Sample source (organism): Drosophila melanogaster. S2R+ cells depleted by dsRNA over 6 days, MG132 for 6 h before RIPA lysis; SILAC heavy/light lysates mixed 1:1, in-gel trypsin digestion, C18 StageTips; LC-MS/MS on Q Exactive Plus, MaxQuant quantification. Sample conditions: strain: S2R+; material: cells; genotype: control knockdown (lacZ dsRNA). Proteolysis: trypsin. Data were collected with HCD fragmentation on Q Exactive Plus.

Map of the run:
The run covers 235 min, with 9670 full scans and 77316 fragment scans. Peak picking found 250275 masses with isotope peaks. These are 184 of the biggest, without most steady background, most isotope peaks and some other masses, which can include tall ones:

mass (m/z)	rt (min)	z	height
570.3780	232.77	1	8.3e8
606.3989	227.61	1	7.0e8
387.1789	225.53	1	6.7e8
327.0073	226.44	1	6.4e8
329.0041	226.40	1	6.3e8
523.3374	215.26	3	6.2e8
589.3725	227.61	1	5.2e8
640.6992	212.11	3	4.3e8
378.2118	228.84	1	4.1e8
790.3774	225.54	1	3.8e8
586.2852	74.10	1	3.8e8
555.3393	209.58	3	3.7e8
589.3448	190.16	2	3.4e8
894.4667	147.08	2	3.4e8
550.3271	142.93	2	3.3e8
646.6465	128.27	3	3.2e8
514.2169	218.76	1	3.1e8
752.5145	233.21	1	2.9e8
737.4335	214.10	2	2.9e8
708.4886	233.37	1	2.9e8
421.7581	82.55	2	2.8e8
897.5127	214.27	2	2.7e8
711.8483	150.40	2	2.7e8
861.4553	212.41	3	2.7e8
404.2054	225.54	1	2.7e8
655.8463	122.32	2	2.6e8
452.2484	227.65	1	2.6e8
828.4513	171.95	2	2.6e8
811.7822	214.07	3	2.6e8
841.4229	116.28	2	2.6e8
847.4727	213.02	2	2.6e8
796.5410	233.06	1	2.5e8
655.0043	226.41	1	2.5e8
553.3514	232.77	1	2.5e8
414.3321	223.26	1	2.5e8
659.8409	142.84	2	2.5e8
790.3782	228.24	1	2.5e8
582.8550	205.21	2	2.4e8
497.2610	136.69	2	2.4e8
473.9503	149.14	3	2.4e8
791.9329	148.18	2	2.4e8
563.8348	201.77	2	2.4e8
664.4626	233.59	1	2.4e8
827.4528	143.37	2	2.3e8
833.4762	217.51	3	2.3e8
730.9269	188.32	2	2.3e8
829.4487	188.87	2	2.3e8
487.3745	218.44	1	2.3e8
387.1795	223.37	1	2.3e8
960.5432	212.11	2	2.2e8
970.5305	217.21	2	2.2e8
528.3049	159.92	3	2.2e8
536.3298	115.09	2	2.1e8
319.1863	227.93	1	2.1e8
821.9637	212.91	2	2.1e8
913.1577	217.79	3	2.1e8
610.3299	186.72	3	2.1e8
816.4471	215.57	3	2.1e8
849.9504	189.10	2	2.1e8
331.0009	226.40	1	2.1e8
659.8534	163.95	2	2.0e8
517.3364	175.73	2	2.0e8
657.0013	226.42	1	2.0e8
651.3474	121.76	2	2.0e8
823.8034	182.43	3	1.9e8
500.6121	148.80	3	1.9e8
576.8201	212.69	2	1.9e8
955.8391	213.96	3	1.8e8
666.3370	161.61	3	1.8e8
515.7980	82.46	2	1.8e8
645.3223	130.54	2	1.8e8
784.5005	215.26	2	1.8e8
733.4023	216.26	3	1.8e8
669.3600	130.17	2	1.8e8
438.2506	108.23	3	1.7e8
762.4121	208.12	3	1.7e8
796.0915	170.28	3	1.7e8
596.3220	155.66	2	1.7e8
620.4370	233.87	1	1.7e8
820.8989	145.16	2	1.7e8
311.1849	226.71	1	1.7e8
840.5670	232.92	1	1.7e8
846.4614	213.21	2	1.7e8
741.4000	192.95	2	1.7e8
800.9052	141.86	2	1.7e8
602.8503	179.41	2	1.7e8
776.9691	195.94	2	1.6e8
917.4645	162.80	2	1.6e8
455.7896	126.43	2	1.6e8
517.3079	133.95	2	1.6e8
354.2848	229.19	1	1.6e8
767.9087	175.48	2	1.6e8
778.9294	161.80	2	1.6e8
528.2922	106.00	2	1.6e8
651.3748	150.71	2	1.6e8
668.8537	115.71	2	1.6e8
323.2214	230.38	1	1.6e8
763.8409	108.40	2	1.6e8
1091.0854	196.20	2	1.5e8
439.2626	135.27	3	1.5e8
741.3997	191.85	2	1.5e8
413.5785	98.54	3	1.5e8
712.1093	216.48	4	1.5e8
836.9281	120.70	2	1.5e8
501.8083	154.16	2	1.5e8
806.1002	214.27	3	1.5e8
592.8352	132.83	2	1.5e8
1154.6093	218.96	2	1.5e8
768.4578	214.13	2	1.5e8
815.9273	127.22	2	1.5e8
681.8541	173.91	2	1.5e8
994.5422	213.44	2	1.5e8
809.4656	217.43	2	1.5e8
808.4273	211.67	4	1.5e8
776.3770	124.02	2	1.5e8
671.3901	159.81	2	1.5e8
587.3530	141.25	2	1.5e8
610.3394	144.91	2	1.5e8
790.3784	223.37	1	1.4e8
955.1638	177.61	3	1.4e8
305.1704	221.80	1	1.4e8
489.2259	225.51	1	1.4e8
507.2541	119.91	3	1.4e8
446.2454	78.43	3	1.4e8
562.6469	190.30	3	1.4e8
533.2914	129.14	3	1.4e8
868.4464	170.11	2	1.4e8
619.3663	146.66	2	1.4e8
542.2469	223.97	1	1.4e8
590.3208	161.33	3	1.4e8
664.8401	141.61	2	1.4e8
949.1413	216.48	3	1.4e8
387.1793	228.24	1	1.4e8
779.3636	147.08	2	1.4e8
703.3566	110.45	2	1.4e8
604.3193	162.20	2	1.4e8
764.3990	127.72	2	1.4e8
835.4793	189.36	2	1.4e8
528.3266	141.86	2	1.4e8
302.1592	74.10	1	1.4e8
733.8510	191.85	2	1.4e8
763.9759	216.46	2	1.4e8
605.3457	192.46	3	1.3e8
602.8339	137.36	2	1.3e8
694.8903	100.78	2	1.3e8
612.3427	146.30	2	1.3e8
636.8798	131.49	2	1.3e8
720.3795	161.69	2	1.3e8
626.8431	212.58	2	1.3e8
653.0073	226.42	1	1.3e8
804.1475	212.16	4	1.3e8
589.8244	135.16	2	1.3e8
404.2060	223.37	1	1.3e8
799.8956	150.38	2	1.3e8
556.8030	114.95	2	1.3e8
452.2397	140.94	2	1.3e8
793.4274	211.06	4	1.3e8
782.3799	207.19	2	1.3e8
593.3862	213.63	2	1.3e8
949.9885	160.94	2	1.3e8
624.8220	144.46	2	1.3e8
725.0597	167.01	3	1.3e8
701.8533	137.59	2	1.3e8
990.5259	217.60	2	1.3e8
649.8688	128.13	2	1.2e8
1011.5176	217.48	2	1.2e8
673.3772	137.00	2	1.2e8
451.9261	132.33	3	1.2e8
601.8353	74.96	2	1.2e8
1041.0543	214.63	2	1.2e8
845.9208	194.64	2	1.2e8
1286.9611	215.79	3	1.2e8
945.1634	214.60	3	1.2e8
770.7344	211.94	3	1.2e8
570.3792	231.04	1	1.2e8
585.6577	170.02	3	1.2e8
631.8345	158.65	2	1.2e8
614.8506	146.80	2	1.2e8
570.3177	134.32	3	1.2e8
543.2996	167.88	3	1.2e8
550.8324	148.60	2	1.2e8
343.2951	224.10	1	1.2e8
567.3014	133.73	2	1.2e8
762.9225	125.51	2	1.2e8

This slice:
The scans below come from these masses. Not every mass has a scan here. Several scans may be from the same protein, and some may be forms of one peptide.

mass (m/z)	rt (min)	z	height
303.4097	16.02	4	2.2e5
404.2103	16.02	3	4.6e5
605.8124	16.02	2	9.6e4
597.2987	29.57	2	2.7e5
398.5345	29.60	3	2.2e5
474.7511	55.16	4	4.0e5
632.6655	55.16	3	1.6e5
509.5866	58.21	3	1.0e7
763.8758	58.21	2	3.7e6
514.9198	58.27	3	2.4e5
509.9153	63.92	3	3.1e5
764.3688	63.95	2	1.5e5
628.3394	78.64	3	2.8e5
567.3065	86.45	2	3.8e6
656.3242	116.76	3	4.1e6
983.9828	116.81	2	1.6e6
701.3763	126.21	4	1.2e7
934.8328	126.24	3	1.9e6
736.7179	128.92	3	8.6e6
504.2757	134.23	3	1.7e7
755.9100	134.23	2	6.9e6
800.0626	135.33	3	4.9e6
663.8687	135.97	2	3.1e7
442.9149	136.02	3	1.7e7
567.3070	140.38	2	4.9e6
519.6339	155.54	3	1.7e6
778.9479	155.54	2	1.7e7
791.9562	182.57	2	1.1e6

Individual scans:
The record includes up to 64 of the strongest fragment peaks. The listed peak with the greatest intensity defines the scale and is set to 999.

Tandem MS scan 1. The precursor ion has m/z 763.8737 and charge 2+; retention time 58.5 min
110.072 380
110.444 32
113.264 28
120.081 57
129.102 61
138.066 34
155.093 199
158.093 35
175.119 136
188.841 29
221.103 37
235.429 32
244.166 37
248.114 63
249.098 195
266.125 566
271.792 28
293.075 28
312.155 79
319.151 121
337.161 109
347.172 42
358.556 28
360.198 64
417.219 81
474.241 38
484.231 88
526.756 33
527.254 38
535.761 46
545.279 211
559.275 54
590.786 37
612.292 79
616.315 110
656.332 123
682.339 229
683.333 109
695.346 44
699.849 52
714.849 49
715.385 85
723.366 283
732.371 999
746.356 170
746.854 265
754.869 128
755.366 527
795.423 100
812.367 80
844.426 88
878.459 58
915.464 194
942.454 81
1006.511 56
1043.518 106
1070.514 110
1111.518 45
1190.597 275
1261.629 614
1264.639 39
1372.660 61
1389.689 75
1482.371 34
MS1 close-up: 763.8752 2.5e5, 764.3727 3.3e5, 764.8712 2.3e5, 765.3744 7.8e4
Candidate: HQAFQAEVAANQGR 99%
Explained peaks:
| m/z | ion |
|---|---|
| 1261.629 | y12 |
| 266.125 | b2 |
| 755.366 | precursor-NH3²⁺ |
| 110.072 | imm H |
| 1190.597 | y11 |
| 545.279 | y5 |
| 249.098 | b2-NH3 |
| 915.464 | y9 |
| 175.119 | y1 |
| 754.869 | precursor-H2O²⁺ |
| 319.151 | b3-H2O |
| 616.315 | y6 |
| 337.161 | b3 |
| 683.333 | b6 |
| 1043.518 | y10 |
| 484.231 | b4 |
| 844.426 | y8 |
| 715.385 | y7 |
| 812.367 | b7 |
| 612.292 | b5 |
| 1389.689 | y13 |
| 360.198 | y3 |
| 248.114 | b2-H2O |
| 1372.660 | y13-NH3 |
| 120.081 | imm F |
| 695.346 | y13²⁺ |
| 347.172 | int. QAF |
| 474.241 | y4 |
| 527.254 | b10²⁺ |
| 158.093 | y1-NH3 |

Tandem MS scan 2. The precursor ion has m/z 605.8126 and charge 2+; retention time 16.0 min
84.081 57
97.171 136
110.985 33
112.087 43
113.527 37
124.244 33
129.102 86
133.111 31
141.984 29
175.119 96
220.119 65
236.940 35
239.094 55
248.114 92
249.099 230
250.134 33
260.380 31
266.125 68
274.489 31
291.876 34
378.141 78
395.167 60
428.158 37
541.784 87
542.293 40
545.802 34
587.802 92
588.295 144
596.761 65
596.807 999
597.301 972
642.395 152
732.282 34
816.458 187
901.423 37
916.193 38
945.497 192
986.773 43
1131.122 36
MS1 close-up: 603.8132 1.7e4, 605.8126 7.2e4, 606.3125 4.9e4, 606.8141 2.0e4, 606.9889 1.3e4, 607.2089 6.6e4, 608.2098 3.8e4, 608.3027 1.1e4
Candidate: QHESSPEIKR 99%
Explained peaks:
| m/z | ion |
|---|---|
| 596.807 | precursor-H2O²⁺ |
| 597.301 | precursor-NH3²⁺ |
| 249.099 | b2-NH3 |
| 945.497 | y8 |
| 816.458 | y7 |
| 642.395 | y5 |
| 175.119 | y1 |
| 248.114 | b2-H2O |
| 541.784 | y9²⁺ |
| 378.141 | b3-NH3 |
| 266.125 | b2 |
| 395.167 | b3 |
| 84.081 | imm K-NH3 |
| 112.087 | imm R-NH3 |

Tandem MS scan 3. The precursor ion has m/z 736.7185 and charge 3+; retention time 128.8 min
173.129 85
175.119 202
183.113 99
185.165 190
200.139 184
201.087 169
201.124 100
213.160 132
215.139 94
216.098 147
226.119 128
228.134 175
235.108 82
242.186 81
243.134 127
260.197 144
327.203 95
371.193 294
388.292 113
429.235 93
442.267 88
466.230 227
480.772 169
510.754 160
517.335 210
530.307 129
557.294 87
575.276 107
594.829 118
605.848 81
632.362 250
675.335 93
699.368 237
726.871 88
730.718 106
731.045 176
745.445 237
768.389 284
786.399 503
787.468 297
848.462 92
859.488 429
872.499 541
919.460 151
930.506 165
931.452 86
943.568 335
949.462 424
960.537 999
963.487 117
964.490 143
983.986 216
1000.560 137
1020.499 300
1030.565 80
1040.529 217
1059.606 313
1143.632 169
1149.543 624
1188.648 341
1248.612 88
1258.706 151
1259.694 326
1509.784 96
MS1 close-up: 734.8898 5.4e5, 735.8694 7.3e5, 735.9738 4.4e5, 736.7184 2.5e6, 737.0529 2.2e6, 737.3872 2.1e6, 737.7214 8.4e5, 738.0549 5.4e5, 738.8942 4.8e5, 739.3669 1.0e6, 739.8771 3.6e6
Candidate: KLEADAASYAEVTNLDEKIK 99%
Explained peaks:
| m/z | ion |
|---|---|
| 960.537 | y8 |
| 1149.543 | b11 |
| 786.399 | b8 |
| 859.488 | y7 |
| 949.462 | b9 |
| 1188.648 | y10 |
| 1259.694 | y11 |
| 1059.606 | y9 |
| 1020.499 | b10 |
| 768.389 | b8-H2O |
| 632.362 | y5 |
| 699.368 | b7 |
| 745.445 | y6 |
| 466.230 | b9-H2O²⁺ |
| 1040.529 | y19²⁺ |
| 983.986 | y18²⁺ |
| 517.335 | y4 |
| 200.139 | int. NL-CO |
| 731.045 | precursor-NH3³⁺ |
| 228.134 | int. NL |
| 201.087 | int. EA |
| 480.772 | y8²⁺ |
| 510.754 | b10²⁺ |
| 919.460 | y17²⁺ |
| 216.098 | int. TN |
| 260.197 | y2 |
| 530.307 | y9²⁺ |
| 243.134 | int. LE |
| 594.829 | y10²⁺ |
| 388.292 | y3 |
| 575.276 | b11²⁺ |
| 730.718 | precursor-H2O³⁺ |
| 201.124 | int. VT |
| 183.113 | int. VT-H2O |
| 1509.784 | y13 |
| 215.139 | int. LE-CO |
| 675.335 | b13²⁺ |
| 1248.612 | b12 |
| 442.267 | b4 |
| 557.294 | b5 |
| 931.452 | b9-H2O |
| 173.129 | int. VT-CO |
| 235.108 | int. YA |
| 242.186 | b2 |

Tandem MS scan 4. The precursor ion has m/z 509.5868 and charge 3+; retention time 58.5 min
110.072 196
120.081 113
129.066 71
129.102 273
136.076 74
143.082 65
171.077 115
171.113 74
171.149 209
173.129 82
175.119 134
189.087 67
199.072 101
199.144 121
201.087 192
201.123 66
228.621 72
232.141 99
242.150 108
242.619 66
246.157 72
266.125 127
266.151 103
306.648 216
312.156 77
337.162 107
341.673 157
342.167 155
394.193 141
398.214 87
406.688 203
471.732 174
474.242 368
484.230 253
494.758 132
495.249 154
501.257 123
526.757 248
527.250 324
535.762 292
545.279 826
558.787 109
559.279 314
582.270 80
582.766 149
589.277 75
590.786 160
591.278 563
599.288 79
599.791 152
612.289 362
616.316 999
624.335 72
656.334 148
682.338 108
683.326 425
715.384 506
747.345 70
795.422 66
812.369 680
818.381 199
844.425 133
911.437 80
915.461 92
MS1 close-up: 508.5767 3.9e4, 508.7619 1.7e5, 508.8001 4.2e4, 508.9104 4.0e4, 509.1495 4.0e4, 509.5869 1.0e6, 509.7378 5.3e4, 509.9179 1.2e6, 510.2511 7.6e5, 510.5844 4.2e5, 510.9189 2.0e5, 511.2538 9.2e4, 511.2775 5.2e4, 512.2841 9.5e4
Same neutral mass as scan 1, at another charge and at about the same time. Shared peaks include that scan's b7, y1, y4, y5, y6, y7, y8 and y9.
Candidate: HQAFQAEVAANQGR 99%
Explained peaks:
| m/z | ion |
|---|---|
| 616.316 | y6 |
| 545.279 | y5 |
| 812.369 | b7 |
| 715.384 | y7 |
| 683.326 | b6 |
| 474.242 | y4 |
| 612.289 | b5 |
| 484.230 | b4 |
| 306.648 | b5²⁺ |
| 406.688 | b7²⁺ |
| 110.072 | imm H |
| 201.087 | int. AE |
| 342.167 | b6²⁺ |
| 175.119 | y1 |
| 844.425 | y8 |
| 266.125 | b2 |
| 120.081 | imm F |
| 242.150 | int. VAA |
| 337.162 | b3 |
| 232.141 | y2 |
| 915.461 | y9 |
| 911.437 | b8 |
| 599.288 | y6-NH3 |
| 171.113 | int. VA |
| 242.619 | b4²⁺ |
| 143.082 | int. AA |

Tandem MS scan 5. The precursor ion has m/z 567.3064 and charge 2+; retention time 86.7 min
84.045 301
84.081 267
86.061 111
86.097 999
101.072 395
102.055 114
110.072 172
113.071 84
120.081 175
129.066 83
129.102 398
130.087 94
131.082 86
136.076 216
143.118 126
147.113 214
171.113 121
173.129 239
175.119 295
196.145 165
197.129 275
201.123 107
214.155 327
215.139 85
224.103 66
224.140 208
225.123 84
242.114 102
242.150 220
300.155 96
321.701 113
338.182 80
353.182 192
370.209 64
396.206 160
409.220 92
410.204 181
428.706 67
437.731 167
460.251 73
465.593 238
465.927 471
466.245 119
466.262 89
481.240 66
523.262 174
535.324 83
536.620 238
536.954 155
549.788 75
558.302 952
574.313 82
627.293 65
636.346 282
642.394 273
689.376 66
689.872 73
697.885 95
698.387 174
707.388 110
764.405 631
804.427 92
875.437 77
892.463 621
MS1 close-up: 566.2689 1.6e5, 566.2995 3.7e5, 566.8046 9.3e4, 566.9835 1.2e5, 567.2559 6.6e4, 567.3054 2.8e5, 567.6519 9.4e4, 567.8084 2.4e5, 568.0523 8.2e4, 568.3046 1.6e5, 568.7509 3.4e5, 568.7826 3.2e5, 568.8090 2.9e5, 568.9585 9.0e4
Candidate: QLQGALNAYR 99%
Explained peaks:
| m/z | ion |
|---|---|
| 86.097 | imm L/I |
| 558.302 | precursor-H2O²⁺ |
| 764.405 | y7 |
| 892.463 | y8 |
| 101.072 | a1 |
| 214.155 | a2 |
| 84.045 | imm Q-NH3 |
| 175.119 | y1 |
| 636.346 | y5 |
| 242.150 | b2 |
| 136.076 | imm Y |
| 224.140 | b2-H2O |
| 353.182 | b3-NH3 |
| 410.204 | b4-NH3 |
| 523.262 | y4 |
| 707.388 | y6 |
| 409.220 | y3 |
| 225.123 | b2-NH3 |
| 129.066 | int. GA |
| 338.182 | y2 |
| 875.437 | y8-NH3 |
| 481.240 | b5-NH3 |
| 370.209 | b3 |

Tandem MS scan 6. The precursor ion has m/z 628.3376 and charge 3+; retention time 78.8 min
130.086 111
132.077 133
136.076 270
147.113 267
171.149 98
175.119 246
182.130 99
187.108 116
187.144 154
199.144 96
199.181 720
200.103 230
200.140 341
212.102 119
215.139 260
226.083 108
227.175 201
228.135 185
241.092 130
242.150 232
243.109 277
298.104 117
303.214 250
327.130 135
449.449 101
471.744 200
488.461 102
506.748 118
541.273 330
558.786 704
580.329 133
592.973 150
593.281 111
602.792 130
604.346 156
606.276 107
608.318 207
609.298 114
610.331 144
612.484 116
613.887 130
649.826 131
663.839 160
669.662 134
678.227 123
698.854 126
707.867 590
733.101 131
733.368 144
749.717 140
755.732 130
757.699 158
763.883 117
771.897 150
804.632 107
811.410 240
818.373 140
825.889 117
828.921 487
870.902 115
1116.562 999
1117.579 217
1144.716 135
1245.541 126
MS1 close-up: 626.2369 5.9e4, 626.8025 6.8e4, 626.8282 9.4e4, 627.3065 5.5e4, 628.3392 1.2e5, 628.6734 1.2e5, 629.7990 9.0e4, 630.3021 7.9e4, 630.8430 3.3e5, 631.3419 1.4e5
Candidate: LINQAQVPADTQSVDKR 99%
Explained peaks:
| m/z | ion |
|---|---|
| 1116.562 | y10 |
| 199.181 | a2 |
| 558.786 | y10²⁺ |
| 707.867 | y13²⁺ |
| 828.921 | y15²⁺ |
| 303.214 | y2 |
| 175.119 | y1 |
| 608.318 | y11²⁺ |
| 227.175 | b2 |
| 663.839 | y12-NH3²⁺ |
| 604.346 | y5 |
| 771.897 | y14²⁺ |
| 698.854 | y13-H2O²⁺ |

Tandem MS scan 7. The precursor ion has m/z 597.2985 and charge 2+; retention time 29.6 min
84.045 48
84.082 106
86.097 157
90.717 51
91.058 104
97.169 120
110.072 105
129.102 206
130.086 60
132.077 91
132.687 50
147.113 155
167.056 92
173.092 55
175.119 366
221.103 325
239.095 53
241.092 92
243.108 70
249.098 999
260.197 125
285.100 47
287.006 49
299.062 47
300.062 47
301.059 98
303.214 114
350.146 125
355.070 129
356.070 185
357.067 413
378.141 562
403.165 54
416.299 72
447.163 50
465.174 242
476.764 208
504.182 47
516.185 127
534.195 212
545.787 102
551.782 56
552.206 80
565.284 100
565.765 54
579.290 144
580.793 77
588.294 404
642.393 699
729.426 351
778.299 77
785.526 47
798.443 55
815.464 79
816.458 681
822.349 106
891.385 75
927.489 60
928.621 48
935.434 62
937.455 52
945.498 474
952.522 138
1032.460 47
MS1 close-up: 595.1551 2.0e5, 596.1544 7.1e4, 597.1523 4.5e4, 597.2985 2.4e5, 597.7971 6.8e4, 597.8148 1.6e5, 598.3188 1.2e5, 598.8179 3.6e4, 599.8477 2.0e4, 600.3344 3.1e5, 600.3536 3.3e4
Compared with scan 2, the neutral mass is about 17.03 Da lighter. Recurring here: scan 2's y1, y5, y7 and y8. Moved by the same mass: that scan's b2 to 249.098, b3 to 378.141.
Candidate: (pyro)-QHESSPEIKR 99%
Explained peaks:
| m/z | ion |
|---|---|
| 249.098 | b2 |
| 642.393 | y5 |
| 816.458 | y7 |
| 378.141 | b3 |
| 945.498 | y8 |
| 588.294 | precursor-H2O²⁺ |
| 175.119 | y1 |
| 729.426 | y6 |
| 221.103 | a2 |
| 465.174 | b4 |
| 534.195 | b5-H2O |
| 86.097 | imm L/I |
| 350.146 | a3 |
| 303.214 | y2 |
| 84.082 | imm K-NH3 |
| 110.072 | imm H |
| 552.206 | b5 |
| 778.299 | b7 |
| 891.385 | b8 |
| 416.299 | y3 |
| 927.489 | y8-H2O |
| 798.443 | y7-H2O |
| 447.163 | b4-H2O |
| 84.045 | a1 |
Likely co-fragmented peptide: NQHENQAILK, 2+, precursor 597.82. Ions: y1 147.113, b2 243.108, y2 260.197, y7 815.464, b7 822.349, b8 935.434, y8 952.522

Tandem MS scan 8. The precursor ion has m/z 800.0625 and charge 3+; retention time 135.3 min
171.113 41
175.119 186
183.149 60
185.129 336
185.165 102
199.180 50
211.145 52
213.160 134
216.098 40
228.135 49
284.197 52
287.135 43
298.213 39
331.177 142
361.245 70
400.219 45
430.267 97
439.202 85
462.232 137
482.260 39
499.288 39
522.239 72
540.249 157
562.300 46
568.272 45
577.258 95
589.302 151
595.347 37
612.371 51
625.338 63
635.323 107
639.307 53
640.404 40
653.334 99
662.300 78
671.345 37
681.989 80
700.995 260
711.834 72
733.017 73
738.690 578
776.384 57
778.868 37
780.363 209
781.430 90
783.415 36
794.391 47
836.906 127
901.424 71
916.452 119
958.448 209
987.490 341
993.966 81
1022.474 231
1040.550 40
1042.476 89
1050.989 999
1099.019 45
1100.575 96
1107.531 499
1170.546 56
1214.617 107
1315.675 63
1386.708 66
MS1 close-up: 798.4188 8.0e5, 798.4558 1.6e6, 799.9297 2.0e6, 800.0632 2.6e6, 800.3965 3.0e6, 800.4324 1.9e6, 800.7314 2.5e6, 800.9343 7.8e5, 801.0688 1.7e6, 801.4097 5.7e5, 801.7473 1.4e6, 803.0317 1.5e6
Candidate: ALLGGANEIHVFNRDVDDTADR 99%
Explained peaks:
| m/z | ion |
|---|---|
| 1050.989 | y19²⁺ |
| 738.690 | y20³⁺ |
| 1107.531 | y20²⁺ |
| 185.129 | b2 |
| 700.995 | y19³⁺ |
| 1022.474 | y18²⁺ |
| 780.363 | y13²⁺ |
| 958.448 | y16²⁺ |
| 175.119 | y1 |
| 462.232 | y4 |
| 836.906 | y14²⁺ |
| 577.258 | y5 |
| 1042.476 | y19-NH3²⁺ |
| 993.966 | y17²⁺ |
| 662.300 | y11²⁺ |
| 711.834 | y12²⁺ |
| 901.424 | y15²⁺ |
| 776.384 | y21³⁺ |
| 284.197 | int. LLG |
| 228.135 | int. LGG |
| 794.391 | precursor-NH3³⁺ |
| 1099.019 | y20-NH3²⁺ |
| 171.113 | int. LG |
| 298.213 | b3 |

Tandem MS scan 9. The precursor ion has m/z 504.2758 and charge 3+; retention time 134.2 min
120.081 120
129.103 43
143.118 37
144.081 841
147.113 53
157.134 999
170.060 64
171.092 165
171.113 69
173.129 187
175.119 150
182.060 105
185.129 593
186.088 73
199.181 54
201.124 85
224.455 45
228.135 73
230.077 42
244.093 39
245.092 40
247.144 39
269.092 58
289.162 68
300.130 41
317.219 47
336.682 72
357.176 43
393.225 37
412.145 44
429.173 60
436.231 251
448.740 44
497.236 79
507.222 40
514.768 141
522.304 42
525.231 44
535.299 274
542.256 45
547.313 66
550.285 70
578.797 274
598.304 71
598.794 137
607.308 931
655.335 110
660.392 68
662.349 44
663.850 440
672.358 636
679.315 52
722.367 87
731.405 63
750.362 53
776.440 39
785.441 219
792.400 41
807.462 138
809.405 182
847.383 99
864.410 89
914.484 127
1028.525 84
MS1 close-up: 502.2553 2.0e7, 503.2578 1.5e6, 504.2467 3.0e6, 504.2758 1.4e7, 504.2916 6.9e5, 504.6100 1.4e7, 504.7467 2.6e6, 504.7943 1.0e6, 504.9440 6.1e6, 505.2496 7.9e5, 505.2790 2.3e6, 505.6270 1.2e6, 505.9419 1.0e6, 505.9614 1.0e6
Compared with scan 8, the neutral mass is about 887.36 Da lighter. Shared peaks include that scan's b2 and y1. Shifted by that mass, divided by the ion's charge: scan 8's y13²⁺ to 336.682 (y5²⁺ here), y14²⁺ to 393.225 (y6²⁺ here), y16²⁺ to 514.768 (y8²⁺ here), y17²⁺ to 550.285 (y9²⁺ here), y18²⁺ to 578.797 (y10²⁺ here).
Candidate: ALLGGANEIHVFNR 99%
Explained peaks:
| m/z | ion |
|---|---|
| 157.134 | a2 |
| 607.308 | y11²⁺ |
| 672.358 | y5 |
| 185.129 | b2 |
| 663.850 | y12²⁺ |
| 535.299 | y4 |
| 578.797 | y10²⁺ |
| 436.231 | y3 |
| 785.441 | y6 |
| 175.119 | y1 |
| 514.768 | y8²⁺ |
| 598.794 | y11-NH3²⁺ |
| 914.484 | y7 |
| 120.081 | imm F |
| 655.335 | y5-NH3 |
| 1028.525 | y8 |
| 228.135 | int. LGG |
| 186.088 | int. AN |
| 336.682 | y5²⁺ |
| 598.304 | y11-H2O²⁺ |
| 550.285 | y9²⁺ |
| 171.113 | int. LG |
| 289.162 | y2 |
| 448.740 | y7-H2O²⁺ |
| 357.176 | int. NEI |
| 300.130 | int. GGAN |
| 247.144 | int. VF |
| 244.093 | int. NE |
| 143.118 | int. LG-CO |
| 393.225 | y6²⁺ |

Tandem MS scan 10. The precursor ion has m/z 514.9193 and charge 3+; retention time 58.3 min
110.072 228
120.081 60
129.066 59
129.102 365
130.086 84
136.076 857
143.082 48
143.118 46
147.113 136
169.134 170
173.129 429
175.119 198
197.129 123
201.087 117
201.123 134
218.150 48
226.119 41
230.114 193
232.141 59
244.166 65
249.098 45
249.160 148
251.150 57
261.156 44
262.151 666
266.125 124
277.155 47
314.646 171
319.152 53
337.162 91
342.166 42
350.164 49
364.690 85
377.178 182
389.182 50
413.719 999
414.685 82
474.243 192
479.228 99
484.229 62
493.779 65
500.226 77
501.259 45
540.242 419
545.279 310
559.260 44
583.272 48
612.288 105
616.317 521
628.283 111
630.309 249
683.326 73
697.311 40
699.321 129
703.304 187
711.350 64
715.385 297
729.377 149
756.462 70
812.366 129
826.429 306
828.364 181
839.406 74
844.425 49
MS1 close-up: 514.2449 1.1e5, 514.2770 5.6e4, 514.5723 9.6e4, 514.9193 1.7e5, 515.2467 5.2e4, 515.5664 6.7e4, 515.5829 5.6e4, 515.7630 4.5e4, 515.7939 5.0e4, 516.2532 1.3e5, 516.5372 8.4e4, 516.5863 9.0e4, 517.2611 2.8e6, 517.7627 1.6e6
Candidate: no peptide assigned

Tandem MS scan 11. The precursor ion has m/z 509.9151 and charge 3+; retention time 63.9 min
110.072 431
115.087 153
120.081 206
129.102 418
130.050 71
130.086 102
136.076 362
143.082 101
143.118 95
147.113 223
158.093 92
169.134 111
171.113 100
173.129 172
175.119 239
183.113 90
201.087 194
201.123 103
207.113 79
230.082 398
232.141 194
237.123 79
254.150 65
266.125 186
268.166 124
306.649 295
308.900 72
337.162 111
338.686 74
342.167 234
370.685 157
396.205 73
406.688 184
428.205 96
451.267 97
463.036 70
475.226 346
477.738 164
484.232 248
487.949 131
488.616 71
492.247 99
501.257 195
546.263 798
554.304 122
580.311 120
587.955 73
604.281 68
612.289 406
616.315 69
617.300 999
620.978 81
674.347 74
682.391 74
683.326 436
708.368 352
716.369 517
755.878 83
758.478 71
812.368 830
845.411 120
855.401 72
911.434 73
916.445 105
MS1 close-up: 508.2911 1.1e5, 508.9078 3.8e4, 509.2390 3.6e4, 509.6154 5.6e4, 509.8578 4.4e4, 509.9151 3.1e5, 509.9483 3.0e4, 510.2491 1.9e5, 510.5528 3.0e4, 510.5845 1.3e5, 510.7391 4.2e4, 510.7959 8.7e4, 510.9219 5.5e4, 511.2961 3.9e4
Against scan 4, this peptide measures about 0.98 Da heavier. Recurring here: scan 4's b5²⁺, b6, b6²⁺, b7, b7²⁺, b8, y1 and y2. Moved by the same mass: that scan's y4 to 475.226, y5 to 546.263, y6 to 617.300, y7 to 716.369, y8 to 845.411.
Candidate: HQAFQAEVAANQ(deam)GR 75% or HQAFQAEVAAN(deam)QGR 20%
These differ only in where the modification sits.
Explained peaks for the first candidate:
| m/z | ion |
|---|---|
| 617.300 | y6 |
| 812.368 | b7 |
| 546.263 | y5 |
| 716.369 | y7 |
| 683.326 | b6 |
| 110.072 | imm H |
| 612.289 | b5 |
| 475.226 | y4 |
| 306.649 | b5²⁺ |
| 484.232 | b4 |
| 175.119 | y1 |
| 342.167 | b6²⁺ |
| 120.081 | imm F |
| 201.087 | int. AE |
| 232.141 | y2 |
| 266.125 | b2 |
| 406.688 | b7²⁺ |
| 115.087 | int. AA-CO |
| 845.411 | y8 |
| 337.162 | b3 |
| 916.445 | y9 |
| 143.082 | int. AA |
| 171.113 | int. VA |
| 143.118 | int. VA-CO |
| 158.093 | y1-NH3 |
| 911.434 | b8 |

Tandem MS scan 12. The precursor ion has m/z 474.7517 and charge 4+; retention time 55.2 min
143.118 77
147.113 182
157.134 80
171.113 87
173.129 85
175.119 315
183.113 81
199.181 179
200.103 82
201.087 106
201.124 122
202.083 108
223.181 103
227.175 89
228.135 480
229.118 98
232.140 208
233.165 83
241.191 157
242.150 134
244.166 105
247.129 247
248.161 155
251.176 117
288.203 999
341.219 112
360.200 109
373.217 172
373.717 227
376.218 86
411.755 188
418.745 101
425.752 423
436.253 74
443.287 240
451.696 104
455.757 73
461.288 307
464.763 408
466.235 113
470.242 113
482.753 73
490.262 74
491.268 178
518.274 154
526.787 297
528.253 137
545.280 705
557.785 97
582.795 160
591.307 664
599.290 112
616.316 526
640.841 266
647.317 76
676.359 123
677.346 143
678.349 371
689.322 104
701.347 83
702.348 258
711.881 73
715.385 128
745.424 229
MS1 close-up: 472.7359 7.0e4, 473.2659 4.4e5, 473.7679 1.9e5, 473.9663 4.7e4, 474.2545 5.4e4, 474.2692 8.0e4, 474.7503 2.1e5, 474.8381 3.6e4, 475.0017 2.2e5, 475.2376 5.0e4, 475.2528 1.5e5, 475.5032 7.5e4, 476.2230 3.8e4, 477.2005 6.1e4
Relative to scan 4, this peptide measures about 369.24 Da heavier. Shared peaks include scan 4's y1, y2, y5, y6 and y7. Shifted by that mass, divided by the ion's charge: scan 4's b5²⁺ to 491.268 (b8²⁺ here), b6²⁺ to 526.787 (b9²⁺ here), b7²⁺ to 591.307 (b10²⁺ here).
Candidate: LQKHQAFQAEVAANQGR 99%
Explained peaks:
| m/z | ion |
|---|---|
| 545.280 | y5 |
| 591.307 | b10²⁺ |
| 616.316 | y6 |
| 175.119 | y1 |
| 526.787 | b9²⁺ |
| 640.841 | b11²⁺ |
| 232.140 | y2 |
| 491.268 | b8²⁺ |
| 582.795 | b10-NH3²⁺ |
| 518.274 | b9-NH3²⁺ |
| 528.253 | y5-NH3 |
| 242.150 | b2 |
| 715.385 | y7 |
| 676.359 | b12²⁺ |
| 599.290 | y6-NH3 |
| 360.200 | y3 |
| 711.881 | b13²⁺ |
| 482.753 | b8-NH3²⁺ |

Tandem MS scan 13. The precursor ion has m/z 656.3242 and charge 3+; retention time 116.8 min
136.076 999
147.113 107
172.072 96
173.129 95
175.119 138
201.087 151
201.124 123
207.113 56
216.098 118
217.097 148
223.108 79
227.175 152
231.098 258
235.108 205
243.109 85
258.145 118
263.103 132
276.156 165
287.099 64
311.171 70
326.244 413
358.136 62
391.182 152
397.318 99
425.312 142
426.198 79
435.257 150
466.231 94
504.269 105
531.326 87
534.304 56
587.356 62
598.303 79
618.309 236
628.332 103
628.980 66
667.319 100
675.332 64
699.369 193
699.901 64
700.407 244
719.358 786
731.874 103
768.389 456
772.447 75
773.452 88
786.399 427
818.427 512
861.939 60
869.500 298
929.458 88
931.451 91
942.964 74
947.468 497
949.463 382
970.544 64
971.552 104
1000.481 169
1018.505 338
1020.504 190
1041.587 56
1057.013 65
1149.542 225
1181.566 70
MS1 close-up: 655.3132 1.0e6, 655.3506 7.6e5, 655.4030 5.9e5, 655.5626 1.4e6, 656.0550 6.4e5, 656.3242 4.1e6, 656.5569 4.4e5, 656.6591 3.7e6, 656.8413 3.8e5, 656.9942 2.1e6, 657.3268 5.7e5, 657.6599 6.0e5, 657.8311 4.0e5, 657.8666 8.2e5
Against scan 3, the neutral mass is about 241.18 Da lighter. The peaks in common include that scan's b7, b8, b9, b10, b11 and b13²⁺. Moved by the same mass: that scan's y3 to 147.113 (y1 here), y4 to 276.156 (y2 here), y5 to 391.182 (y3 here), y6 to 504.269 (y4 here), y7 to 618.309 (y5 here).
Candidate: KLEADAASYAEVTNLDEK 99%
Explained peaks:
| m/z | ion |
|---|---|
| 136.076 | imm Y |
| 719.358 | y6 |
| 818.427 | y7 |
| 947.468 | y8 |
| 768.389 | b8-H2O |
| 786.399 | b8 |
| 949.463 | b9 |
| 1018.505 | y9 |
| 618.309 | y5 |
| 1149.542 | b11 |
| 235.108 | int. YA |
| 699.369 | b7 |
| 1020.504 | b10 |
| 276.156 | y2 |
| 391.182 | y3 |
| 201.087 | int. EA |
| 201.124 | int. VT |
| 216.098 | int. TN |
| 258.145 | y2-H2O |
| 147.113 | y1 |
| 504.269 | y4 |
| 628.332 | b6 |
| 173.129 | int. VT-CO |
| 466.231 | b9-H2O²⁺ |
| 931.451 | b9-H2O |
| 929.458 | y8-H2O |
| 1181.566 | y10 |
| 675.332 | b13²⁺ |
| 207.113 | int. YA-CO |
Likely co-fragmented peptide: FDGNAIDSQNHNDFATPPRPQFK, 4+, precursor 654.81. Ions: b2 263.103, y6 772.447, y7 869.500, y8 970.544, y9 1041.587

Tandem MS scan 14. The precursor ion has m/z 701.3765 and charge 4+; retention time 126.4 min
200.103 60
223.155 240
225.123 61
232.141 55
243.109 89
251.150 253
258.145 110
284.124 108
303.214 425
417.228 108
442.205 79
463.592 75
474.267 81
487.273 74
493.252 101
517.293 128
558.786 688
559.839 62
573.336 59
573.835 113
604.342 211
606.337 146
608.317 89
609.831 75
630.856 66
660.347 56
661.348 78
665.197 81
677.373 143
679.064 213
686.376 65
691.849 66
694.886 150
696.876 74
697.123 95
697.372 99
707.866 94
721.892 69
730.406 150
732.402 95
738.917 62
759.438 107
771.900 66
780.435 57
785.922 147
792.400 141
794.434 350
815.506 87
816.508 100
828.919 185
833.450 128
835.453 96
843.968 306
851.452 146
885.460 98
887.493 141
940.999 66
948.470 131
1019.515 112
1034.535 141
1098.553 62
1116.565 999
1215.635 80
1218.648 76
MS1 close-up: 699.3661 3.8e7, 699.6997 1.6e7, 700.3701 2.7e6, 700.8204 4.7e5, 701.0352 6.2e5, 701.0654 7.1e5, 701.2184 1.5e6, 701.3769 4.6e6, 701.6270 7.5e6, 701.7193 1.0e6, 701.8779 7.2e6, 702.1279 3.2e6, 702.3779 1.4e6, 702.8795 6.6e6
Relative to scan 6, the neutral mass is about 919.49 Da heavier. Shared peaks include scan 6's y2, y5, y10, y10²⁺, y11²⁺, y13²⁺, y14²⁺ and y15²⁺.
Candidate: HINQLADKLINQAQVPADTQSVDKR 99%
Explained peaks:
| m/z | ion |
|---|---|
| 1116.565 | y10 |
| 558.786 | y10²⁺ |
| 303.214 | y2 |
| 794.434 | b14²⁺ |
| 843.968 | b15²⁺ |
| 251.150 | b2 |
| 223.155 | a2 |
| 604.342 | y5 |
| 828.919 | y15²⁺ |
| 694.886 | b12²⁺ |
| 730.406 | b13²⁺ |
| 785.922 | b14-NH3²⁺ |
| 606.337 | b5 |
| 851.452 | y23³⁺ |
| 677.373 | b6 |
| 792.400 | b7 |
| 948.470 | y8 |
| 833.450 | y7 |
| 517.293 | b9²⁺ |
| 573.835 | b10²⁺ |
| 1019.515 | y9 |
| 417.228 | y7²⁺ |
| 284.124 | int. PAD |
| 493.252 | b4 |
| 697.372 | precursor-NH3⁴⁺ iso1 |
| 885.460 | y16²⁺ |
| 835.453 | b15-NH3²⁺ |
| 732.402 | y6 |
| 697.123 | precursor-NH3⁴⁺ |
| 707.866 | y13²⁺ |
| 608.317 | y11²⁺ |
| 243.109 | int. NQ |
| 1215.635 | y11 |
| 442.205 | int. NQAQ |
| 463.592 | b12³⁺ |
| 487.273 | b13³⁺ |
| 696.876 | precursor-H2O⁴⁺ |
| 721.892 | b13-NH3²⁺ |
| 630.856 | b11²⁺ |
| 771.900 | y14²⁺ |
| 686.376 | b12-NH3²⁺ |
| 1098.553 | y10-H2O |
| 200.103 | int. QA |
| 660.347 | b6-NH3 |

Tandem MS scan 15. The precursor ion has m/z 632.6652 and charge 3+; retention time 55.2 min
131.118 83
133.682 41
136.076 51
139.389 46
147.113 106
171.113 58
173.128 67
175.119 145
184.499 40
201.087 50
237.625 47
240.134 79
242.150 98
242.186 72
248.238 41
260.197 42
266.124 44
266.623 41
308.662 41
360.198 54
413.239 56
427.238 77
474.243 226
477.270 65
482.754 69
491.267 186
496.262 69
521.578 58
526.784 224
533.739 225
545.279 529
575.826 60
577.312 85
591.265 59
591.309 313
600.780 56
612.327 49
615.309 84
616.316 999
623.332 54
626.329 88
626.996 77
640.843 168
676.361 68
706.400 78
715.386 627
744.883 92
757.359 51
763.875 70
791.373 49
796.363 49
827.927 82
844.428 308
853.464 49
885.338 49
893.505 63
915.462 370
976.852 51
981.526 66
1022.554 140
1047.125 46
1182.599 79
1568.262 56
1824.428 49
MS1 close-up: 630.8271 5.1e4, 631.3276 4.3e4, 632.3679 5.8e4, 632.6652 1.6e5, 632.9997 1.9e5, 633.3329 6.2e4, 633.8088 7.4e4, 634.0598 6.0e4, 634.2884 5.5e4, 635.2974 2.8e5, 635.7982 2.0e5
The same neutral mass as scan 12, at another charge and at about the same time. Shared peaks include that scan's b10²⁺, b11²⁺, b12²⁺, y1, y3, y5, y6 and y7.
Candidate: LQKHQAFQAEVAANQGR 99%
Explained peaks:
| m/z | ion |
|---|---|
| 616.316 | y6 |
| 715.386 | y7 |
| 545.279 | y5 |
| 915.462 | y9 |
| 591.309 | b10²⁺ |
| 844.428 | y8 |
| 474.243 | y4 |
| 526.784 | b9²⁺ |
| 491.267 | b8²⁺ |
| 640.843 | b11²⁺ |
| 175.119 | y1 |
| 242.150 | b2 |
| 827.927 | y15²⁺ |
| 706.400 | b6 |
| 626.996 | precursor-NH3³⁺ |
| 427.238 | b7²⁺ |
| 763.875 | y14²⁺ |
| 482.754 | b8-NH3²⁺ |
| 676.361 | b12²⁺ |
| 981.526 | b8 |
| 171.113 | int. VA |
| 360.198 | y3 |
| 201.087 | int. AE |
| 853.464 | b7 |
| 237.625 | y4²⁺ |
| 266.124 | int. HQ |
| 308.662 | y6²⁺ |

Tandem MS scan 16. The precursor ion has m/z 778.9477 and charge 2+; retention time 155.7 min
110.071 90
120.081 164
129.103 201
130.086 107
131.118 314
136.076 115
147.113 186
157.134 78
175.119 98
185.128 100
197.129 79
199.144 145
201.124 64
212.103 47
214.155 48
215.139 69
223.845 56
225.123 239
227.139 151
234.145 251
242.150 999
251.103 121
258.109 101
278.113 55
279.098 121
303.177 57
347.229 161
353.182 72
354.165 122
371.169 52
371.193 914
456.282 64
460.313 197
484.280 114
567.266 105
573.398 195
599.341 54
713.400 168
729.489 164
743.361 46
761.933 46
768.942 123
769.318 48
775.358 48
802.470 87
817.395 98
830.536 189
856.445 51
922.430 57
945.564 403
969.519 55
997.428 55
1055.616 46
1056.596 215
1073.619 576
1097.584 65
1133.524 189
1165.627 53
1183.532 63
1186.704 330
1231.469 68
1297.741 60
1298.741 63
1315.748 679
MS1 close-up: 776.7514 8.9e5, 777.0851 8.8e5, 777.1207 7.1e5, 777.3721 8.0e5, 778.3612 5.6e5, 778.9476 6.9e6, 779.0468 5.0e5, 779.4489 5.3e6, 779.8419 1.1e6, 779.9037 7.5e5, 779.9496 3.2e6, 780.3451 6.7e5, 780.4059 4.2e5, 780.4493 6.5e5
Candidate: IQEIQDTGVILLSK 99%
Explained peaks:
| m/z | ion |
|---|---|
| 242.150 | b2 |
| 371.193 | b3 |
| 1315.748 | y12 |
| 1073.619 | y10 |
| 945.564 | y9 |
| 1186.704 | y11 |
| 234.145 | y2 |
| 225.123 | b2-NH3 |
| 1056.596 | y10-NH3 |
| 129.103 | y1-H2O |
| 460.313 | y4 |
| 573.398 | y5 |
| 830.536 | y8 |
| 147.113 | y1 |
| 713.400 | y13-H2O²⁺ |
| 729.489 | y7 |
| 347.229 | y3 |
| 354.165 | b3-NH3 |
| 484.280 | b4 |
| 130.086 | y1-NH3 |
| 258.109 | int. QE |
| 353.182 | b3-H2O |
| 1097.584 | b10 |
| 201.124 | int. LS |
| 456.282 | a4 |
| 1298.741 | y12-H2O iso1 |
| 1297.741 | y12-H2O |
| 214.155 | a2 |
| 1055.616 | y10-H2O |

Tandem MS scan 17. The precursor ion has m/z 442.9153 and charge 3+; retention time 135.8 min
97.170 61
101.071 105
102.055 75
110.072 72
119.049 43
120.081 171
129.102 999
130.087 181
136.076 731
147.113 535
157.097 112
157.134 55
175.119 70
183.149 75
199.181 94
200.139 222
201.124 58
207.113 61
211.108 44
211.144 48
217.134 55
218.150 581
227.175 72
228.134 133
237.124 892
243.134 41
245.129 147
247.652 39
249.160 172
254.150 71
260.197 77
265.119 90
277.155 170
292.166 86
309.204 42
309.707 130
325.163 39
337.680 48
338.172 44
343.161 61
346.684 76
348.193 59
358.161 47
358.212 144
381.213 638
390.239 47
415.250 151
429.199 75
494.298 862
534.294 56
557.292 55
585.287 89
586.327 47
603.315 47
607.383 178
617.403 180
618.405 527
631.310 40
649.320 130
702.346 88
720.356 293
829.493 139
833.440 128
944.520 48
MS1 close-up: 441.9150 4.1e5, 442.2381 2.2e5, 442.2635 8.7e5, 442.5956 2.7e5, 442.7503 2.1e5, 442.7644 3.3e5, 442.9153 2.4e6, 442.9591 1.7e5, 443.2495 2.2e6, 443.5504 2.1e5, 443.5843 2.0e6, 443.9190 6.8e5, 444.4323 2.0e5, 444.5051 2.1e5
Candidate: YKLEDALLYAK 99%
Explained peaks:
| m/z | ion |
|---|---|
| 129.102 | y1-H2O |
| 494.298 | y4 |
| 136.076 | imm Y |
| 381.213 | y3 |
| 218.150 | y2 |
| 147.113 | y1 |
| 720.356 | b6 |
| 200.139 | y2-H2O |
| 130.087 | y1-NH3 |
| 607.383 | y5 |
| 249.160 | int. LY-CO |
| 277.155 | int. LY |
| 649.320 | b5 |
| 833.440 | b7 |
| 199.181 | int. LL-CO |
| 702.346 | b6-H2O |
| 292.166 | b2 |
| 102.055 | imm E |
| 429.199 | int. LEDA |
| 227.175 | int. LL |
| 348.193 | int. LYA |
| 201.124 | y2-NH3 |
| 534.294 | b4 |
| 390.239 | int. LLY |
| 358.161 | int. LED |
| 243.134 | int. LE |
| 631.310 | b5-H2O |
| 325.163 | b5²⁺ |
| 247.652 | y4²⁺ |

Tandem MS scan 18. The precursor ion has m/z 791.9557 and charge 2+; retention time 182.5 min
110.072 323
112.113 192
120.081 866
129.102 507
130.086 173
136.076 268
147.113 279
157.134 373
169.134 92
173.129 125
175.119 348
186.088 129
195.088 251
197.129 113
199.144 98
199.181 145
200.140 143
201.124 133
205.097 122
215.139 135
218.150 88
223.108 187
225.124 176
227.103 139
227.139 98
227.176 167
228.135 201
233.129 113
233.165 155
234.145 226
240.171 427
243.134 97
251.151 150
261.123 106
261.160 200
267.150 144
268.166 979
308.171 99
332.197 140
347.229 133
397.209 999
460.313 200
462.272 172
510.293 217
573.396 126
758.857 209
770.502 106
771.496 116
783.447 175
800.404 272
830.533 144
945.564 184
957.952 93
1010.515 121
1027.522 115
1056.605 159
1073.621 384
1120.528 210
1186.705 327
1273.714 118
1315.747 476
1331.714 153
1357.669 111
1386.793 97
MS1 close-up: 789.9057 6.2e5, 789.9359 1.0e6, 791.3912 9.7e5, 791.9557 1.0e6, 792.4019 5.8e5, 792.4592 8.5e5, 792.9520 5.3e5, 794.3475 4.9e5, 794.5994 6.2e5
Compared with scan 16, the neutral mass is about 26.02 Da heavier. Recurring here: scan 16's y3, y4, y5, y8, y9, y10, y11 and y12. Moved by the same mass: that scan's b2 to 268.166, b3 to 397.209, b4 to 510.293.
Candidate: (+26)-IQEIQDTGVILLSK 90%
Explained peaks:
| m/z | ion |
|---|---|
| 397.209 | b3 |
| 268.166 | b2 |
| 129.102 | y1-H2O |
| 1315.747 | y12 |
| 240.171 | a2 |
| 1073.621 | y10 |
| 1186.705 | y11 |
| 147.113 | y1 |
| 234.145 | y2 |
| 510.293 | b4 |
| 460.313 | y4 |
| 112.113 | a1 |
| 945.564 | y9 |
| 225.124 | int. EI-H2O |
| 783.447 | precursor-NH3²⁺ |
| 130.086 | y1-NH3 |
| 227.176 | int. IL |
| 199.181 | int. IL-CO |
| 830.533 | y8 |
| 215.139 | int. EI-CO |
| 201.124 | int. LS |
| 347.229 | y3 |
| 573.396 | y5 |
| 173.129 | int. LS-CO |
| 1010.515 | b9 |
| 243.134 | int. EI |

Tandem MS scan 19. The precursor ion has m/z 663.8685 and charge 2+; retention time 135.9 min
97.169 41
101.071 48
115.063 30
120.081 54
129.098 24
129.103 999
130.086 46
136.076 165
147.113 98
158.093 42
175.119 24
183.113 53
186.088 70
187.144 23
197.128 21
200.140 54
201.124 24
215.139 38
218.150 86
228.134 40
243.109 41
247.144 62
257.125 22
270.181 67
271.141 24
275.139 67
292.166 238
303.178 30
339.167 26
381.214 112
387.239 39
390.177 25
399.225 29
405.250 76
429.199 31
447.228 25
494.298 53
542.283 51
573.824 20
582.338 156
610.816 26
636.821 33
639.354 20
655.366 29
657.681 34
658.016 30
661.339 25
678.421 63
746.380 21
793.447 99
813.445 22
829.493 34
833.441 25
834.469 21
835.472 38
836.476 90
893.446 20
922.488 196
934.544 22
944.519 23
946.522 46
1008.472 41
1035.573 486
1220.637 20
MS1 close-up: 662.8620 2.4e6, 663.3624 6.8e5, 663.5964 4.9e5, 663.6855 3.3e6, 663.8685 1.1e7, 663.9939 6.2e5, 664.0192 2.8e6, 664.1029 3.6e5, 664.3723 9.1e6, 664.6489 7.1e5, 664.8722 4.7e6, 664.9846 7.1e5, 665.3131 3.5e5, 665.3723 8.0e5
Same neutral mass as scan 17, in a different charge state and at about the same time. Recurring here: that scan's b2, b7, y1, y2, y3 and y4.
Candidate: YKLEDALLYAK 99%
Explained peaks:
| m/z | ion |
|---|---|
| 129.103 | y1-H2O |
| 1035.573 | y9 |
| 292.166 | b2 |
| 922.488 | y8 |
| 136.076 | imm Y |
| 582.338 | y10²⁺ |
| 381.214 | y3 |
| 793.447 | y7 |
| 147.113 | y1 |
| 218.150 | y2 |
| 405.250 | b3 |
| 275.139 | b2-NH3 |
| 678.421 | y6 |
| 200.140 | y2-H2O |
| 494.298 | y4 |
| 946.522 | b8 |
| 130.086 | y1-NH3 |
| 387.239 | b3-H2O |
| 429.199 | int. LEDA |
| 833.441 | b7 |
| 201.124 | y2-NH3 |
| 573.824 | y10-NH3²⁺ |

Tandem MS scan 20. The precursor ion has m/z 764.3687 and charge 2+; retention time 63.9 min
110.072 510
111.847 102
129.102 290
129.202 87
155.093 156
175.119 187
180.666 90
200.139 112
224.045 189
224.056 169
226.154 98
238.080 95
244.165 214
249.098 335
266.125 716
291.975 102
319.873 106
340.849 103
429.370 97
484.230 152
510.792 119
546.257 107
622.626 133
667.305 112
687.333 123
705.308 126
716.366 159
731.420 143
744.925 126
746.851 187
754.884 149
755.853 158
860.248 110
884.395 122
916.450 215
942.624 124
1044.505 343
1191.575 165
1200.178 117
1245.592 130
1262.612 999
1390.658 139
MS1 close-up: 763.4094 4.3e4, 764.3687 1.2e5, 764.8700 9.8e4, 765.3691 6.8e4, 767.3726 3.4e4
Against scan 4, the neutral mass is about 0.98 Da heavier. The peaks in common include scan 4's b2, b4 and y1. Shifted by that mass: that scan's y5 to 546.257, y7 to 716.366, y9 to 916.450.
Candidate: HQAFQAEVAANQ(deam)GR 70% or HQAFQAEVAAN(deam)QGR 25%
These differ only in where the modification sits.
Explained peaks for the first candidate:
| m/z | ion |
|---|---|
| 1262.612 | y12 |
| 266.125 | b2 |
| 110.072 | imm H |
| 1044.505 | y10 |
| 249.098 | b2-NH3 |
| 916.450 | y9 |
| 175.119 | y1 |
| 1191.575 | y11 |
| 716.366 | y7 |
| 755.853 | precursor-NH3²⁺ |
| 484.230 | b4 |
| 1390.658 | y13 |
| 1245.592 | y12-NH3 |
| 687.333 | y13-NH3²⁺ |
| 546.257 | y5 |

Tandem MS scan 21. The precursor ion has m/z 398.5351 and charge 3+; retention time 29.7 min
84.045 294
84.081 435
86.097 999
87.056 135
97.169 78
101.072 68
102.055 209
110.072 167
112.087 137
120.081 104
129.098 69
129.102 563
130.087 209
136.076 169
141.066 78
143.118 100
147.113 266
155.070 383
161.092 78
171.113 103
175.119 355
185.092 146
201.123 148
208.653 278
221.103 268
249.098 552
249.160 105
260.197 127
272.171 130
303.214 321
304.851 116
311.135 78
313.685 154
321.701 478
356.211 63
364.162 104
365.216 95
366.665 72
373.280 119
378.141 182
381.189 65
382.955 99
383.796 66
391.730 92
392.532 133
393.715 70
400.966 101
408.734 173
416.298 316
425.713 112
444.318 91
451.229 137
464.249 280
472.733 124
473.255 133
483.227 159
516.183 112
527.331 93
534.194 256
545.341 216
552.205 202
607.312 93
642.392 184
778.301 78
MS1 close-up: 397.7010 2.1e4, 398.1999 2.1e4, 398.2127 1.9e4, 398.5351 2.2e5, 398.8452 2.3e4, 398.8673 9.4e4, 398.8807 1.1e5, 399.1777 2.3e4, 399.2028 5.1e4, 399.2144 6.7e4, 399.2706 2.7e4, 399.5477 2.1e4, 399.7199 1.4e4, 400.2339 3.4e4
Same neutral mass as scan 7, in a different charge state and at about the same time. The peaks in common include that scan's b2, b3, b5, b7, y1, y2, y3 and y5.
Candidate: (pyro)-QHESSPEIKR 99%
Explained peaks:
| m/z | ion |
|---|---|
| 86.097 | imm L/I |
| 249.098 | b2 |
| 321.701 | y5²⁺ |
| 84.081 | imm K-NH3 |
| 175.119 | y1 |
| 303.214 | y2 |
| 416.298 | y3 |
| 84.045 | a1 |
| 464.249 | y8-H2O²⁺ |
| 208.653 | y3²⁺ |
| 221.103 | a2 |
| 534.194 | b5-H2O |
| 545.341 | y4 |
| 102.055 | imm E |
| 552.205 | b5 |
| 642.392 | y5 |
| 378.141 | b3 |
| 408.734 | y7²⁺ |
| 110.072 | imm H |
| 185.092 | int. SP |
| 112.087 | imm R-NH3 |
| 473.255 | y8²⁺ |
| 392.532 | precursor-H2O³⁺ |
| 365.216 | y6²⁺ |
| 527.331 | y4-H2O |
| 778.301 | b7 |
| 101.072 | imm Q |
| 356.211 | y6-H2O²⁺ |

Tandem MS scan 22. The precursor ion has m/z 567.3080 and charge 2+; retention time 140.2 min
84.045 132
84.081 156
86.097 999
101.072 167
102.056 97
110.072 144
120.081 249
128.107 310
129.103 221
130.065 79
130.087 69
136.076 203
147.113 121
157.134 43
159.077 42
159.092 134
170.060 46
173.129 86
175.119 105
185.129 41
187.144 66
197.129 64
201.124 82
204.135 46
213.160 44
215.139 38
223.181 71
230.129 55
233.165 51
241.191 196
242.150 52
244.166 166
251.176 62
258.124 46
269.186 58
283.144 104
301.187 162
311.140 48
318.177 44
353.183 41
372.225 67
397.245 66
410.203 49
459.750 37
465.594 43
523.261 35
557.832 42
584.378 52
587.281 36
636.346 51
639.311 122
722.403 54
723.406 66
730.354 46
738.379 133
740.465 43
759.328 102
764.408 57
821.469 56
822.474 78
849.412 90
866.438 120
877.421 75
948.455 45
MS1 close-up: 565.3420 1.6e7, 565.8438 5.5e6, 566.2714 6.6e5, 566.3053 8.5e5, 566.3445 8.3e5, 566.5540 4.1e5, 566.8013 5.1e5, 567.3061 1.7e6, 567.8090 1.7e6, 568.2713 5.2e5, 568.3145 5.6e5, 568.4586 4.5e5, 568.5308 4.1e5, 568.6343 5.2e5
The same precursor as scan 5, but 54 min later. Recurring here: scan 5's b2, y1, y4, y5 and y7.
Candidate: QLQGALNAYR 99%
Explained peaks:
| m/z | ion |
|---|---|
| 86.097 | imm L/I |
| 136.076 | imm Y |
| 101.072 | a1 |
| 84.045 | imm Q-NH3 |
| 175.119 | y1 |
| 764.408 | y7 |
| 242.150 | b2 |
| 636.346 | y5 |
| 410.203 | b4-NH3 |
| 353.183 | b3-NH3 |
| 523.261 | y4 |

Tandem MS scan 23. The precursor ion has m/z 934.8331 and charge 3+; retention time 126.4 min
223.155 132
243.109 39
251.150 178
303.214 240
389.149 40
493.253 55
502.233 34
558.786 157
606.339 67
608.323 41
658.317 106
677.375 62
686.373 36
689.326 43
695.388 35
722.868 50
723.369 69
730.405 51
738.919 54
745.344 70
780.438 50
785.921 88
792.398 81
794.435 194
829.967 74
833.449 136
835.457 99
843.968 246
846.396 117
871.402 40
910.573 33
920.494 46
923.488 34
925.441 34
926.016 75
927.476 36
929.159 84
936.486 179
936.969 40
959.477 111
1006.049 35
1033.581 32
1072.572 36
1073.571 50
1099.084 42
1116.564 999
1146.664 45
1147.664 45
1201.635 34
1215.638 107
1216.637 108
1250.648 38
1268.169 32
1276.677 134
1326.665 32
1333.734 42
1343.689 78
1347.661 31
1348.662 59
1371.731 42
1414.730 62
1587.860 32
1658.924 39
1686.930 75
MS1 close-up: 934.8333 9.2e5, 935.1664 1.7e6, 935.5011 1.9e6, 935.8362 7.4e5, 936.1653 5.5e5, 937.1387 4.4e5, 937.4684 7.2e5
Same neutral mass as scan 14, in a different charge state and at about the same time. The peaks in common include scan 14's b14²⁺, b15²⁺, y2, y7, y10, y10²⁺, y11 and y11²⁺.
Candidate: HINQLADKLINQAQVPADTQSVDKR 99%
Explained peaks:
| m/z | ion |
|---|---|
| 1116.564 | y10 |
| 843.968 | b15²⁺ |
| 303.214 | y2 |
| 794.435 | b14²⁺ |
| 251.150 | b2 |
| 558.786 | y10²⁺ |
| 833.449 | y7 |
| 1276.677 | y23²⁺ |
| 223.155 | a2 |
| 1216.637 | y11 iso1 |
| 1215.638 | y11 |
| 835.457 | b15-NH3²⁺ |
| 785.921 | b14-NH3²⁺ |
| 929.159 | precursor-NH3³⁺ |
| 792.398 | b7 |
| 1343.689 | y12 |
| 1686.930 | b15 |
| 606.339 | b5 |
| 1414.730 | y13 |
| 677.375 | b6 |
| 493.253 | b4 |
| 730.405 | b13²⁺ |
| 920.494 | b8 |
| 1147.664 | b10 iso1 |
| 1146.664 | b10 |
| 1371.731 | b12-NH3 |
| 1099.084 | y20²⁺ |
| 608.323 | y11²⁺ |
| 243.109 | int. NQ |
| 1250.648 | b23²⁺ |
| 686.373 | b12-NH3²⁺ |
| 1006.049 | y18²⁺ |
| 1587.860 | b14 |
| 1326.665 | y12-NH3 |
| 1033.581 | b9 |
| 1268.169 | y23-NH3²⁺ |

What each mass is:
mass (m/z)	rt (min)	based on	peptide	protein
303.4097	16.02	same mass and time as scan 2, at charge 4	QHESSPEIKR	kst
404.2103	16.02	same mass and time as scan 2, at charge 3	QHESSPEIKR	kst
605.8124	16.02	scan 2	QHESSPEIKR	kst
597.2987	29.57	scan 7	(pyro)-QHESSPEIKR	kst
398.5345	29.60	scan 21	(pyro)-QHESSPEIKR	kst
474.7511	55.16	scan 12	LQKHQAFQAEVAANQGR	kst
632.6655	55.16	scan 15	LQKHQAFQAEVAANQGR	kst
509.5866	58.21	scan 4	HQAFQAEVAANQGR	kst
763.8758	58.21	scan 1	HQAFQAEVAANQGR	kst
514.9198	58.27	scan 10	unknown	-
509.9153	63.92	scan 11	HQAFQAEVAANQ(deam)GR (site uncertain)	kst
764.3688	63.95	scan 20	HQAFQAEVAANQ(deam)GR (site uncertain)	kst
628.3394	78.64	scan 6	LINQAQVPADTQSVDKR	kst
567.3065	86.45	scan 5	QLQGALNAYR	kst
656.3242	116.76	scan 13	KLEADAASYAEVTNLDEK	kst
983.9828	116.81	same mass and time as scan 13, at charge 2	KLEADAASYAEVTNLDEK	kst
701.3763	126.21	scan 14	HINQLADKLINQAQVPADTQSVDKR	kst
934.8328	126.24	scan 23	HINQLADKLINQAQVPADTQSVDKR	kst
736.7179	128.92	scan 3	KLEADAASYAEVTNLDEKIK	kst
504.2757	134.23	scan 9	ALLGGANEIHVFNR	kst
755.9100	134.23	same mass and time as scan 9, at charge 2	ALLGGANEIHVFNR	kst
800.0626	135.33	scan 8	ALLGGANEIHVFNRDVDDTADR	kst
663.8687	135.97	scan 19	YKLEDALLYAK	kst
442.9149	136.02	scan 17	YKLEDALLYAK	kst
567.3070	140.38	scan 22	QLQGALNAYR	kst
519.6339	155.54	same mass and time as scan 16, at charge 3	IQEIQDTGVILLSK	kst
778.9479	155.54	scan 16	IQEIQDTGVILLSK	kst
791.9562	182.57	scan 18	(+26)-IQEIQDTGVILLSK	kst

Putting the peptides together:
- Scans 1, 2, 3, 4, 5, 6, 7, 8, 9, 11, 12, 13, 14, 15, 16, 17, 18, 19, 20, 21, 22 and 23: 12 peptides of Karst, isoform E (kst, A8JNJ6). These scans cover residues 2287-2297, 2315-2334, 2336-2376, 2461-2485 and 2495-2526 of its 4337 residues.